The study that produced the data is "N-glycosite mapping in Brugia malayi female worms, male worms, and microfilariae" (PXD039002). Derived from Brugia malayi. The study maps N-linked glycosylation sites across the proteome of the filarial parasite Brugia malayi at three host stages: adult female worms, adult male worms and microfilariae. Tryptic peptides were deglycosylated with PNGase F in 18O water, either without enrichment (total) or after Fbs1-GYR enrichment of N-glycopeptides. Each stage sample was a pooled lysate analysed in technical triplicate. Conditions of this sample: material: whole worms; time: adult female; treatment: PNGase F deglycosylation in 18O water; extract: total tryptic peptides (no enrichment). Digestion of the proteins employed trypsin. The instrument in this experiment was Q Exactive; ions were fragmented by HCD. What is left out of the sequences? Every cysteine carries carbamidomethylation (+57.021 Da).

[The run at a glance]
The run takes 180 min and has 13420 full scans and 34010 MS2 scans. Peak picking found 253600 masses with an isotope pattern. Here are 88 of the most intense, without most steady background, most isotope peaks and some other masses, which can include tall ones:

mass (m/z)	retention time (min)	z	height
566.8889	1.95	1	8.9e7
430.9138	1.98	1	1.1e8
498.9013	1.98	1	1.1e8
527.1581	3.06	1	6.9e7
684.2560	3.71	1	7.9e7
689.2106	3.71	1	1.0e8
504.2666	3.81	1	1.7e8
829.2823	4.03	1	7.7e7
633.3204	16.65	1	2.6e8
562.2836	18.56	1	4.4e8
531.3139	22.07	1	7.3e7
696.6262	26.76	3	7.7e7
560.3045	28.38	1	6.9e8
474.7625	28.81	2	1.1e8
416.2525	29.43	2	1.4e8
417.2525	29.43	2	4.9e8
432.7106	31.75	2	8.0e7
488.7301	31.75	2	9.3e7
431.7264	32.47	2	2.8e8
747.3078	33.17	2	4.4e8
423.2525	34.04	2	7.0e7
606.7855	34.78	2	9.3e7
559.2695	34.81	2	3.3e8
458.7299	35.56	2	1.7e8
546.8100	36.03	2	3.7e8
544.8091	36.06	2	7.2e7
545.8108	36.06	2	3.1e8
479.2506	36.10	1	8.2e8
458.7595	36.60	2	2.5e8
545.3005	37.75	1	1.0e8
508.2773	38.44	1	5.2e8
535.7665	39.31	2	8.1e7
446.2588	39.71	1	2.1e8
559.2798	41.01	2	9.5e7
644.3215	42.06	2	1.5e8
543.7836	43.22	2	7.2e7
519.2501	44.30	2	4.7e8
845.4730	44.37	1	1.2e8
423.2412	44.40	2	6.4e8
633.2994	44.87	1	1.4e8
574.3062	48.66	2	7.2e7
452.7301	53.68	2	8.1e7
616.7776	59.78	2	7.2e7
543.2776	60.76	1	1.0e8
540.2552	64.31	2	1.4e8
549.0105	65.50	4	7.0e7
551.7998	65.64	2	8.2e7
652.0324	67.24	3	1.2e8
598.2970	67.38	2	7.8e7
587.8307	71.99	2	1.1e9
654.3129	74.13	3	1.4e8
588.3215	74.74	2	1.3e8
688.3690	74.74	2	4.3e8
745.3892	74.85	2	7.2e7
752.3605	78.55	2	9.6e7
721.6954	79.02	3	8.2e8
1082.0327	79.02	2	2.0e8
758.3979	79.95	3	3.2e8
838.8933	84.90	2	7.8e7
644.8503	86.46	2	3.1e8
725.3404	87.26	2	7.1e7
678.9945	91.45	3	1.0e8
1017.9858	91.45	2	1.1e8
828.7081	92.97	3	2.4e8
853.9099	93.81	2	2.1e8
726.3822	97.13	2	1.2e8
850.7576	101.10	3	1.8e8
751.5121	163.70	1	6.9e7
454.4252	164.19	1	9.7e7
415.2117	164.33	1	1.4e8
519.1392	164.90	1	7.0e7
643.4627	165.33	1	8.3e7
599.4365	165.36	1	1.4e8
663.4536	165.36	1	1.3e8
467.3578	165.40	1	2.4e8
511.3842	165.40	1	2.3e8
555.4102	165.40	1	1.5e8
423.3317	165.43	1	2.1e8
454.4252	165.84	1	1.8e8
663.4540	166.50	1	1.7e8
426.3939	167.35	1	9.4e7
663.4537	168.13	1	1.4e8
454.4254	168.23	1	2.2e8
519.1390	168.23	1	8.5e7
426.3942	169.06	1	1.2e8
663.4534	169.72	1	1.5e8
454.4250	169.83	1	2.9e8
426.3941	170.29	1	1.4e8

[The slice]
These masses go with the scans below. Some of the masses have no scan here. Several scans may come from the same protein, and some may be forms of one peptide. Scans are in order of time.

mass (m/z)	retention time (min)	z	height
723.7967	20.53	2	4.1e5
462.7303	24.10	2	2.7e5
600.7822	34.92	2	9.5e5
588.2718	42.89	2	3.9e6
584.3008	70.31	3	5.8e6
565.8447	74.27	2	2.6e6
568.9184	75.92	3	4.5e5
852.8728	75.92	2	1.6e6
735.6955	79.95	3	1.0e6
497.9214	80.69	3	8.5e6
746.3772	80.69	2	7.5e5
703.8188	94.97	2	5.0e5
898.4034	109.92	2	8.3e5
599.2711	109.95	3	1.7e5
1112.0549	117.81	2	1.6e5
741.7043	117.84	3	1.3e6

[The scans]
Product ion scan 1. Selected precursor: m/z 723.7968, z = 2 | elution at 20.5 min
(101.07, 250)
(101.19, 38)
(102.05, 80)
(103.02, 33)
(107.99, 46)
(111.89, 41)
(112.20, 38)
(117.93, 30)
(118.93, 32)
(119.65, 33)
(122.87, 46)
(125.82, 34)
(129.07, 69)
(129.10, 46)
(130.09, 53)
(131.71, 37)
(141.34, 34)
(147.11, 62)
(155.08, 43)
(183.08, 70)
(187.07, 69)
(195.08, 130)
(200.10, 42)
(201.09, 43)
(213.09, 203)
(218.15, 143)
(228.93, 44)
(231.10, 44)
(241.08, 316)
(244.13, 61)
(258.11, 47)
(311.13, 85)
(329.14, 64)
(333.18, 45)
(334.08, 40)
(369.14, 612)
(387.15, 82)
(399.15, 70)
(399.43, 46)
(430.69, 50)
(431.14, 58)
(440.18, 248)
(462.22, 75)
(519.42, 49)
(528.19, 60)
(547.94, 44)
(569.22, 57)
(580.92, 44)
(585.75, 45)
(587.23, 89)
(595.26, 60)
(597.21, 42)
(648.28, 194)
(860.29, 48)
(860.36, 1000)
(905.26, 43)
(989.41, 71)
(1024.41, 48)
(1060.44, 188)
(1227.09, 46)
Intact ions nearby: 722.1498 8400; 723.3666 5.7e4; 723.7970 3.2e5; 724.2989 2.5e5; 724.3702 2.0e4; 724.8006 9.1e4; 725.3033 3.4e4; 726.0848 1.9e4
Call: EEQAEPDGEEDAK (prob. 0.99)
From: BMA-MYO-3 (Bma-myo-3, A0A1P6BIP7)
Fragment annotation:
y8: 860.36
b3-H2O: 369.14
b2-H2O: 241.08
Q immonium: 101.07
b4-H2O: 440.18
internal PD: 213.09
y6: 648.28
y10: 1060.44
y2: 218.15
b5: 587.23
internal EQA-H2O: 311.13
b3: 387.15
a1: 102.05
y4: 462.22
y9: 989.41
internal AE-H2O: 183.08
internal EPDG: 399.15
internal GE: 187.07
internal EQA: 329.14
y1: 147.11
internal PDGEE: 528.19
internal DGEE: 431.14
b5-H2O: 569.22
y1-NH3: 130.09
y8^2: 430.69
internal EQ: 258.11
y1-H2O: 129.10
y3: 333.18
y11-H2O^2: 585.75
a2: 231.10
internal AE: 201.09
internal QA: 200.10

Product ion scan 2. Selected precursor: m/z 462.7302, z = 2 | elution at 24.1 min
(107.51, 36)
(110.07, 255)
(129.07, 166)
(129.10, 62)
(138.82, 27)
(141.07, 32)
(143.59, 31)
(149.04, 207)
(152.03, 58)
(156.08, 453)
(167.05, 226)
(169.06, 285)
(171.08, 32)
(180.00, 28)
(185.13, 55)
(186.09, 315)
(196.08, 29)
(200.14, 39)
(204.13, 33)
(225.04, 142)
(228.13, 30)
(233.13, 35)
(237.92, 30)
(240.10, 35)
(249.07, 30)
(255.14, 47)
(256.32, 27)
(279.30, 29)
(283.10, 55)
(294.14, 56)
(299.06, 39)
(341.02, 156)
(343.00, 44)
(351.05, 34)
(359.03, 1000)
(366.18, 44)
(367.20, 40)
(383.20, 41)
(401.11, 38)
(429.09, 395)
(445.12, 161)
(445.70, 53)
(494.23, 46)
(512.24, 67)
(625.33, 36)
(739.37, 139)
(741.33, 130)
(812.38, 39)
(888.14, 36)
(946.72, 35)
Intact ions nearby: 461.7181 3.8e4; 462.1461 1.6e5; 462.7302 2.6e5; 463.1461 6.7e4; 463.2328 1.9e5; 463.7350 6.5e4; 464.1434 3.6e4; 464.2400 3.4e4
Call: GQNLEQVH (prob. 0.99)
From: BMA-MYO-3 (Bma-myo-3, A0A1P6BIP7)
Fragment annotation:
y1: 156.08
b2: 186.09
b2-NH3: 169.06
H immonium: 110.07
y6: 739.37
y4: 512.24
b3-NH3: 283.10
y2: 255.14
y4-H2O: 494.23
y3-NH3: 366.18
y3: 383.20
y5: 625.33

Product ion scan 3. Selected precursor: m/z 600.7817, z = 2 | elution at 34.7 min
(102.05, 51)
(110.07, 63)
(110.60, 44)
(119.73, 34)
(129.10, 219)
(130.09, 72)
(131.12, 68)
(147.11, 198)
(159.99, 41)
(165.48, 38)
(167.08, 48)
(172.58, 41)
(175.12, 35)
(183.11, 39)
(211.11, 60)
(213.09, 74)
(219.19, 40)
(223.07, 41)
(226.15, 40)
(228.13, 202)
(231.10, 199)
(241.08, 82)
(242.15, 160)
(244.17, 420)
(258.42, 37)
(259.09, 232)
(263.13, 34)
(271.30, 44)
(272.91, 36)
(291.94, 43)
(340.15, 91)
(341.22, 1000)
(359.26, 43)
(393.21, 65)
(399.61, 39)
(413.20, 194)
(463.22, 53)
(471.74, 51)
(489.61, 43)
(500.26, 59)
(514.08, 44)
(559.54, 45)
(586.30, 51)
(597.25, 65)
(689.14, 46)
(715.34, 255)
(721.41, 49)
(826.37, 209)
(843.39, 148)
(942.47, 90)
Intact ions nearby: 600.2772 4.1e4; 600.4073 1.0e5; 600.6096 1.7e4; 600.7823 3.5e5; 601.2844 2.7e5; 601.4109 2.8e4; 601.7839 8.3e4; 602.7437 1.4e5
Call: EEVQEMNPPK (prob. 0.99)
From: BMA-MYO-3 (Bma-myo-3, A0A1P6BIP7)
Fragment annotation:
y3: 341.22
y2: 244.17
y6: 715.34
b2: 259.09
y1-H2O: 129.10
y7-NH3: 826.37
internal VQ: 228.13
a2: 231.10
y1: 147.11
y7-H2O^2: 413.20
y7: 843.39
b3-H2O: 340.15
y8: 942.47
b2-H2O: 241.08
y1-NH3: 130.09
b5-H2O: 597.25
y8-NH3^2: 463.22
a1: 102.05
y5: 586.30
y8^2: 471.74
y2-H2O: 226.15

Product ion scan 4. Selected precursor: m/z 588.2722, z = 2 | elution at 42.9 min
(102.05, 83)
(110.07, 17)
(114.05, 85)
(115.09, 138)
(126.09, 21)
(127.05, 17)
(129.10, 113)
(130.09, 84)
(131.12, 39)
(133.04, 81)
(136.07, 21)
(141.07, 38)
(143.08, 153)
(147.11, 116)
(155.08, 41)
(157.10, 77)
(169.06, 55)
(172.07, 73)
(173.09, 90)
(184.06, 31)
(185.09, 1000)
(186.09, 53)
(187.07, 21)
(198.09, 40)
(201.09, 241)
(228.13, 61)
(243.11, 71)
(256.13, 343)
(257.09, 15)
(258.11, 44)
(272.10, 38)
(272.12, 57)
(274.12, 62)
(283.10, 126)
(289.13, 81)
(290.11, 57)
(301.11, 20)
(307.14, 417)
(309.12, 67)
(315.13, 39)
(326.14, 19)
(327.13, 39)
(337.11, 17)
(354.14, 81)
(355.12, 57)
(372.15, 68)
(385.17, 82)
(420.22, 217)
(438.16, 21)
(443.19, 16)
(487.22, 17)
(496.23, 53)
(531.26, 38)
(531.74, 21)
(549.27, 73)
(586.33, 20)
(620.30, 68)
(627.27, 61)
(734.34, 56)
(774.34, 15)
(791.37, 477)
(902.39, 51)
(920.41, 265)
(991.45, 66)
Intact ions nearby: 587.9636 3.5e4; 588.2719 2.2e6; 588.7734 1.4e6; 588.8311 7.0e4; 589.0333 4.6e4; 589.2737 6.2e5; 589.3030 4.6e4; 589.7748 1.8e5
Call: [+42.0106]-AAAEGNAELCK (prob. 0.99)
From: BMA-MYO-3 (Bma-myo-3, A0A1P6BIP7)
Fragment annotation:
b2: 185.09
y7: 791.37
y2: 307.14
b3: 256.13
y8: 920.41
internal AE: 201.09
y3: 420.22
internal AA: 143.08
internal AA-CO: 115.09
internal EGN-H2O: 283.10
y1: 147.11
y1-H2O: 129.10
internal AE-CO: 173.09
b1: 114.05
y1-NH3: 130.09
E immonium: 102.05
b4: 385.17
C(cam) immonium: 133.04
y2-H2O: 289.13
a2: 157.10
internal GN: 172.07
y4: 549.27
internal GNA: 243.11
internal AEGN: 372.15
y5: 620.30
y9: 991.45
internal LC: 274.12
a3: 228.13
b7: 627.27
internal AAE: 272.12
y2-NH3: 290.11
y6: 734.34
internal EG-H2O: 169.06
y9^2: 496.23
internal NA: 186.09
y8-H2O: 902.39
internal AEG: 258.11
internal NAE: 315.13
y4-H2O: 531.26
y10^2: 531.74
internal EG: 187.07
internal EGN: 301.11
y9-H2O^2: 487.22
y7-NH3: 774.34

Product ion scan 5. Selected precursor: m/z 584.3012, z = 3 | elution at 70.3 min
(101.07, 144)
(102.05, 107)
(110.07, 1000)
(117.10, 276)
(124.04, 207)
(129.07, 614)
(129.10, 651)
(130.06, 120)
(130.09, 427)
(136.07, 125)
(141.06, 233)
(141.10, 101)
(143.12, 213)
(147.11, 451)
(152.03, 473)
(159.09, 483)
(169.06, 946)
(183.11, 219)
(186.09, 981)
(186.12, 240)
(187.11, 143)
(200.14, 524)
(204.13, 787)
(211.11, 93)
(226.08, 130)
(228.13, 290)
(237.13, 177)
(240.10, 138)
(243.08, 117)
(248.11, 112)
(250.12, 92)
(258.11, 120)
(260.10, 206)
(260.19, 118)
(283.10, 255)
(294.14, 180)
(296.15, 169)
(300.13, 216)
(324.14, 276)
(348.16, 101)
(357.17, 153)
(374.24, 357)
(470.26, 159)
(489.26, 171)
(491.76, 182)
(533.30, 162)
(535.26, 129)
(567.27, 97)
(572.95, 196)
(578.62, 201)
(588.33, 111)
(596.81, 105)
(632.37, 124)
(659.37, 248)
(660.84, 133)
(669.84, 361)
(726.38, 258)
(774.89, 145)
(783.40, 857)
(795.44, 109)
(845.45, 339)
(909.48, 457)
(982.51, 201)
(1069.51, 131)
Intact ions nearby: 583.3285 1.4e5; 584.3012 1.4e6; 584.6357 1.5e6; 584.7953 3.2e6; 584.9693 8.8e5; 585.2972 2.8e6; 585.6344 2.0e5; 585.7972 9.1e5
Call: GQNLEQVHWAVDGLGK (prob. 0.99)
From: BMA-MYO-3 (Bma-myo-3, A0A1P6BIP7)
Fragment annotation:
H immonium: 110.07
b2: 186.09
b2-NH3: 169.06
y14^2: 783.40
y2: 204.13
y1-H2O: 129.10
internal NL-CO: 200.14
W immonium: 159.09
y1: 147.11
y1-NH3: 130.09
y12^2: 669.84
y4: 374.24
y8: 845.45
internal NL: 228.13
internal HW: 324.14
y13^2: 726.38
b3-NH3: 283.10
y7: 659.37
y2-H2O: 186.12
b3: 300.13
precursor-NH3^3: 578.62
y9: 982.51
y9^2: 491.76
internal VH: 237.13
y5: 489.26
internal HW-CO: 296.15
internal LEQV: 470.26
internal NLE: 357.17
y14-NH3^2: 774.89
Q immonium: 101.07
y2-NH3: 187.11
internal EQ-H2O: 240.10
y12-H2O^2: 660.84
internal EQ: 258.11
y6: 588.33
E immonium: 102.05
y11-NH3^2: 596.81
Looks chimeric with: VCNYVSWIK, 2+, precursor 584.80. Ions: b2 260.10, y2 260.19, y4 533.30, y5 632.37, y6 795.44, y7 909.48, y8 1069.51

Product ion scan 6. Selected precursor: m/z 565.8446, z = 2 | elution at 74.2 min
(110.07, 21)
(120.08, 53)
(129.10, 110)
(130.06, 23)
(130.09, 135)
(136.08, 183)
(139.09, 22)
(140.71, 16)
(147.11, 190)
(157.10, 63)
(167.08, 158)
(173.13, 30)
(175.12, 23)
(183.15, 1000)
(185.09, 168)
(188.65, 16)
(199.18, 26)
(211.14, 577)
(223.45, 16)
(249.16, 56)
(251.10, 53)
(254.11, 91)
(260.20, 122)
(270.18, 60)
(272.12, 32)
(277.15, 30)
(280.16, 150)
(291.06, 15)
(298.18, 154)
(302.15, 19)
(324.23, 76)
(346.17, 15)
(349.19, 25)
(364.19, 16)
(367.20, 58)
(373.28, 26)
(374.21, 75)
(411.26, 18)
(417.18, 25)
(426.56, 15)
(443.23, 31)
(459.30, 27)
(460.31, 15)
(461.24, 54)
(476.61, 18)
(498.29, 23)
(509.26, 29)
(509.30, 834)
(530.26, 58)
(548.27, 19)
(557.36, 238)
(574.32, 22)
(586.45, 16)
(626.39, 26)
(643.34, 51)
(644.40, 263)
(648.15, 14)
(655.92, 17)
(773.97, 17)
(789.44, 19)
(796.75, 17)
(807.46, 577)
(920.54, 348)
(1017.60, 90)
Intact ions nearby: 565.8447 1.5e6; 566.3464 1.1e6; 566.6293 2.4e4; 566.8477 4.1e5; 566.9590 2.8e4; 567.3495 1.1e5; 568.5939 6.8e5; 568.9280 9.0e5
Call: LPIYSPSIIK (prob. 0.99)
From: BMA-MYO-3 (Bma-myo-3, A0A1P6BIP7)
Fragment annotation:
a2: 183.15
y9^2: 509.30
b2: 211.14
y7: 807.46
y8: 920.54
y6: 644.40
y5: 557.36
y1: 147.11
Y immonium: 136.08
internal SP: 185.09
internal SP-H2O: 167.08
internal PSI: 298.18
internal PSI-H2O: 280.16
y1-NH3: 130.09
y2: 260.20
y1-H2O: 129.10
internal SPS-H2O: 254.11
y9: 1017.60
b3: 324.23
internal PIY: 374.21
internal SP-CO: 157.10
y5-H2O^2: 270.18
internal IY-CO: 249.16
internal PIYS: 461.24
internal YS: 251.10
internal SPS: 272.12
internal IY: 277.15
y3: 373.28
y6-H2O: 626.39
b5: 574.32
y7-H2O: 789.44
internal PSII: 411.26
internal IYS: 364.19
y4: 460.31

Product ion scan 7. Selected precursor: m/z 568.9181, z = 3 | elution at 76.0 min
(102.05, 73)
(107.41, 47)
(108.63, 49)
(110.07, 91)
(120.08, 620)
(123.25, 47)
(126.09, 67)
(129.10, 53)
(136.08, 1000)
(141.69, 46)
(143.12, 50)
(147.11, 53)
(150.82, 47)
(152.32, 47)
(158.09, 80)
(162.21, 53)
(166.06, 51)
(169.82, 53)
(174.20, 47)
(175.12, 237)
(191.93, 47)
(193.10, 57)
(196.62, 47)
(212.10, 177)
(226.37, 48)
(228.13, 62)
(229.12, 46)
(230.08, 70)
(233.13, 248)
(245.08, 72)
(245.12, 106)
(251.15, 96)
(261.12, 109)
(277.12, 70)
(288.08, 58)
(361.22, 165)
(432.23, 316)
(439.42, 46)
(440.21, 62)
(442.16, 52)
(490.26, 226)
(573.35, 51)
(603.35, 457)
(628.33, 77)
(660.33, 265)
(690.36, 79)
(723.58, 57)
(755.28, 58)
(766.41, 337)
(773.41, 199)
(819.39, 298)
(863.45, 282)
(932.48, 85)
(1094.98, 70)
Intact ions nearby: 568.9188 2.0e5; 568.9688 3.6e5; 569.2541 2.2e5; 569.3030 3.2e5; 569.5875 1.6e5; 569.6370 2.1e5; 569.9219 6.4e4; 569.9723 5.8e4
Call: FEDDDGYPYLEVSR (prob. 0.99)
From: BMA-MYO-3 (Bma-myo-3, A0A1P6BIP7)
Fragment annotation:
Y immonium: 136.08
F immonium: 120.08
y5: 603.35
y6: 766.41
y7^2: 432.23
y7: 863.45
internal YP-CO: 233.13
y1: 175.12
y4: 490.26
y3: 361.22
internal YP: 261.12
y2-NH3: 245.12
y1-NH3: 158.09
E immonium: 102.05
internal ED: 245.08
b2: 277.12
internal DDG: 288.08
internal EV: 229.12

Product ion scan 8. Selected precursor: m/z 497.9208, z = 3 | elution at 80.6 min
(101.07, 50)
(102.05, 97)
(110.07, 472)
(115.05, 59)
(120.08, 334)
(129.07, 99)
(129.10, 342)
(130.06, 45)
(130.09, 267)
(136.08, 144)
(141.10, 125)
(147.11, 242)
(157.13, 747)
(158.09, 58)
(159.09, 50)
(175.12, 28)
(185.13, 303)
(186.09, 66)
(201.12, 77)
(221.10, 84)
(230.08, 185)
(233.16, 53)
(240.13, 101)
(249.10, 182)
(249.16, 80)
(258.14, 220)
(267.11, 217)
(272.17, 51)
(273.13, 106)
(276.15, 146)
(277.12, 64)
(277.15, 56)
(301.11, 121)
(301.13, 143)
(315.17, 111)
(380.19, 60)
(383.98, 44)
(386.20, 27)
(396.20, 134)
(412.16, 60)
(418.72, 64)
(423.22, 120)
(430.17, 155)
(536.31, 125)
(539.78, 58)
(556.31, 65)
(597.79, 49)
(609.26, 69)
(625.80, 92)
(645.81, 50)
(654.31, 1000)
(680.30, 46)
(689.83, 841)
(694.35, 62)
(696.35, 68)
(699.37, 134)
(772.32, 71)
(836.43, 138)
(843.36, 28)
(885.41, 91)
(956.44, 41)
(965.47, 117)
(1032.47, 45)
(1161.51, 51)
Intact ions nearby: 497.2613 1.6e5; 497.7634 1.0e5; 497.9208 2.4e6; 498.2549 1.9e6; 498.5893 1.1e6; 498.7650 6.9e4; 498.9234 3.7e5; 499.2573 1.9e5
Call: LAGGDIEHYLFEK (prob. 0.99)
From: BMA-MYO-3 (Bma-myo-3, A0A1P6BIP7)
Fragment annotation:
y11^2: 654.31
y12^2: 689.83
a2: 157.13
H immonium: 110.07
y1-H2O: 129.10
F immonium: 120.08
b2: 185.13
y1-NH3: 130.09
y1: 147.11
y2-H2O: 258.14
internal EH: 267.11
internal GGD: 230.08
internal EH-H2O: 249.10
internal EHY: 430.17
y2: 276.15
Y immonium: 136.08
internal HY: 301.13
y6: 836.43
y5: 699.37
y4: 536.31
internal AGGD: 301.11
y3: 423.22
y7: 965.47
internal HY-CO: 273.13
internal AG: 129.07
E immonium: 102.05
y10^2: 625.80
internal YL-CO: 249.16
internal AGG: 186.09
y6^2: 418.72
internal FE: 277.12
internal EHY-H2O: 412.16
internal IEH: 380.19
internal GG: 115.05
y8^2: 539.78
internal YL: 277.15
internal AG-CO: 101.07
b9: 956.44

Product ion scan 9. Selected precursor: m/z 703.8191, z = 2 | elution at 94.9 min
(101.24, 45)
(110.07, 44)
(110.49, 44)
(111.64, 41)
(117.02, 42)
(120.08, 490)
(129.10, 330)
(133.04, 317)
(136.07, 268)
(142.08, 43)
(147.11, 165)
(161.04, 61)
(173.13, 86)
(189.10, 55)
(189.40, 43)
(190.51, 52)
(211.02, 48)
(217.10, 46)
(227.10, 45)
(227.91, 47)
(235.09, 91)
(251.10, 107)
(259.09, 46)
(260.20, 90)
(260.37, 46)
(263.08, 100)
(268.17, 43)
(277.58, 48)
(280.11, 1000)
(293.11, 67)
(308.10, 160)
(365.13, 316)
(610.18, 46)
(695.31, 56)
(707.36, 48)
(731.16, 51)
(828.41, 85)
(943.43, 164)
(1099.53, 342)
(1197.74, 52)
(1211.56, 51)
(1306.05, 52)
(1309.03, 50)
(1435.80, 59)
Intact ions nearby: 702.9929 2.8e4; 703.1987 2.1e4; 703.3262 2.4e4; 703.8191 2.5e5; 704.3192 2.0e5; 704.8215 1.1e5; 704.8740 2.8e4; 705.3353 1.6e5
Call: CFGVDYEEFLK (prob. 0.99)
From: BMA-MYO-3 (Bma-myo-3, A0A1P6BIP7)
Fragment annotation:
a2: 280.11
F immonium: 120.08
y9: 1099.53
y1-H2O: 129.10
a1: 133.04
b3: 365.13
Y immonium: 136.07
y1: 147.11
y7: 943.43
b2: 308.10
y2: 260.20
y6: 828.41
internal YE: 293.11
precursor-NH3^2: 695.31
internal EE: 259.09

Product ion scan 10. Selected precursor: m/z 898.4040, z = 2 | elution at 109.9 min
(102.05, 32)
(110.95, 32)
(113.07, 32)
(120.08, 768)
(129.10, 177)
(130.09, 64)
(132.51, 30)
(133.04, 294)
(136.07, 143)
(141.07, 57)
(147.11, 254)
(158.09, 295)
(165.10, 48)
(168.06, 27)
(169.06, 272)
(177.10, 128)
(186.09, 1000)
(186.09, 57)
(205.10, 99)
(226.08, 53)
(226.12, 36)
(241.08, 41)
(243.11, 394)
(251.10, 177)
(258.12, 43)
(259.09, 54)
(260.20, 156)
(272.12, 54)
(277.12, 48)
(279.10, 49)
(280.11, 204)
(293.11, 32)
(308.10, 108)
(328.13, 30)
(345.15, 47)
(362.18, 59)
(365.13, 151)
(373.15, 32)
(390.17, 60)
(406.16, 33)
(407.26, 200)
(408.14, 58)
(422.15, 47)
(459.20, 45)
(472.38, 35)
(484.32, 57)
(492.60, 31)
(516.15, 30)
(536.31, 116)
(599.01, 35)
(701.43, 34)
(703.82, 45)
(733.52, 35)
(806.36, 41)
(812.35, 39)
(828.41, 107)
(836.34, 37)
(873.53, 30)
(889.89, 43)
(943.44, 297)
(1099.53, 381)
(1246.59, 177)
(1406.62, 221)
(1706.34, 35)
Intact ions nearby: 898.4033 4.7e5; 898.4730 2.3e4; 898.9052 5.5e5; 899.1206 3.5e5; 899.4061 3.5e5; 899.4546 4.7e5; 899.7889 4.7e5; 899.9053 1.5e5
Compared with scan 9, the neutral mass is about 389.17 Da heavier. Shared peaks include scan 9's y1, y2, y6, y7 and y9.
Call: NAGFCFGVDYEEFLK (prob. 0.99)
From: BMA-MYO-3 (Bma-myo-3, A0A1P6BIP7)
Fragment annotation:
b2: 186.09
F immonium: 120.08
b3: 243.11
y9: 1099.53
y7: 943.44
a2: 158.09
C(cam) immonium: 133.04
b2-NH3: 169.06
y1: 147.11
y11: 1406.62
internal FC-CO: 280.11
y3: 407.26
y10: 1246.59
y1-H2O: 129.10
internal DY-CO: 251.10
y2: 260.20
internal GFC: 365.13
Y immonium: 136.07
internal GF-CO: 177.10
y4: 536.31
internal FC: 308.10
y6: 828.41
internal GF: 205.10
y1-NH3: 130.09
b4: 390.17
a4: 362.18
internal DYE: 408.14
internal EE: 259.09
internal GVD: 272.12
b3-NH3: 226.08
internal DY: 279.10
internal EF: 277.12
internal YEE: 422.15
y11^2: 703.82
precursor-NH3^2: 889.89
internal EE-H2O: 241.08
b8-NH3: 836.34
internal EEF: 406.16
E immonium: 102.05
b4-NH3: 373.15
internal YE: 293.11

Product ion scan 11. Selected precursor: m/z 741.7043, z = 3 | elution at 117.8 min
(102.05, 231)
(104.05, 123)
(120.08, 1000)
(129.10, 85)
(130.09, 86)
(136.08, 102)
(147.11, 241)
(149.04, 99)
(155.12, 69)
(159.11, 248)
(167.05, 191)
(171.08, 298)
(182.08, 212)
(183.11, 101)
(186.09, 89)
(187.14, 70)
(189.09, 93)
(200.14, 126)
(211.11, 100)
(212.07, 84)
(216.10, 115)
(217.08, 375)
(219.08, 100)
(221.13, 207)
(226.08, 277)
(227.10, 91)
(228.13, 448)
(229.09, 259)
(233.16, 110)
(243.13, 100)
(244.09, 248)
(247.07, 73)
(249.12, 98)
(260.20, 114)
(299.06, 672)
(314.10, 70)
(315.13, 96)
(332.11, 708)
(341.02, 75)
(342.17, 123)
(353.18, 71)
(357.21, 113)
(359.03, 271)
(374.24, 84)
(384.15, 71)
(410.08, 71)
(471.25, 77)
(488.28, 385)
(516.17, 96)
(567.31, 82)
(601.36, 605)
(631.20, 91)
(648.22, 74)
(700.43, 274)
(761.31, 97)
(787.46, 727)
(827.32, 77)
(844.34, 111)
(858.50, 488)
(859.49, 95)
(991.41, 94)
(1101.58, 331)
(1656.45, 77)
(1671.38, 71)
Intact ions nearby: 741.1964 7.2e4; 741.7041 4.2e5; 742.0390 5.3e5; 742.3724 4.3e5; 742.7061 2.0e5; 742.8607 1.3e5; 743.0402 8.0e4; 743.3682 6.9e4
Call: TDDMANLTFLNEASVLNNLK (prob. 0.99)
From: BMA-MYO-3 (Bma-myo-3, A0A1P6BIP7)
Fragment annotation:
F immonium: 120.08
y7: 787.46
b3: 332.11
y5: 601.36
y8: 858.50
internal NL: 228.13
y4: 488.28
b2: 217.08
y10: 1101.58
internal NE-H2O: 226.08
y6: 700.43
internal NN: 229.09
internal NE: 244.09
y1: 147.11
E immonium: 102.05
internal TF-CO: 221.13
internal NL-CO: 200.14
M immonium: 104.05
internal LNN: 342.17
internal NE-CO: 216.10
y2: 260.20
y3-NH3: 357.21
b8-H2O: 844.34
internal DM-CO: 219.08
internal TF: 249.12
b7: 761.31
b5-H2O: 516.17
internal NEA: 315.13
b9-H2O: 991.41
a2: 189.09
b6-NH3: 631.20
internal AN: 186.09
y1-NH3: 130.09
y1-H2O: 129.10
y3: 374.24
y4-NH3: 471.25
b6: 648.22
internal DM: 247.07
b3-H2O: 314.10

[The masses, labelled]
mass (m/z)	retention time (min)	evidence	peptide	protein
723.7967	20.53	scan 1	EEQAEPDGEEDAK	Bma-myo-3
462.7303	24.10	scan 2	GQNLEQVH	Bma-myo-3
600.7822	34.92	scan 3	EEVQEMNPPK	Bma-myo-3
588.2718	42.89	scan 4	[+42.0106]-AAAEGNAELCK	Bma-myo-3
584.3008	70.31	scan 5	GQNLEQVHWAVDGLGK	Bma-myo-3
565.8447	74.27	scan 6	LPIYSPSIIK	Bma-myo-3
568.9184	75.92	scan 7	FEDDDGYPYLEVSR	Bma-myo-3
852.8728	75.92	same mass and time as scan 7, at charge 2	FEDDDGYPYLEVSR	Bma-myo-3
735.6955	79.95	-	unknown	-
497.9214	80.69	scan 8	LAGGDIEHYLFEK	Bma-myo-3
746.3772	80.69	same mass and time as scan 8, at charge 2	LAGGDIEHYLFEK	Bma-myo-3
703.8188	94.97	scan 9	CFGVDYEEFLK	Bma-myo-3
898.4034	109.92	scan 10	NAGFCFGVDYEEFLK	Bma-myo-3
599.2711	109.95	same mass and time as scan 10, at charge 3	NAGFCFGVDYEEFLK	Bma-myo-3
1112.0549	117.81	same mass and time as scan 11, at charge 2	TDDMANLTFLNEASVLNNLK	Bma-myo-3
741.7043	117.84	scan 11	TDDMANLTFLNEASVLNNLK	Bma-myo-3

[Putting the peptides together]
- Scans 1, 2, 3, 4, 5, 6, 7, 8, 9, 10 and 11: 11 peptides of BMA-MYO-3 (Bma-myo-3, A0A1P6BIP7). These scans cover residues 2-26, 80-89, 93-112, 137-146, 262-274, 374-401 and 418-433 of its 1965 residues.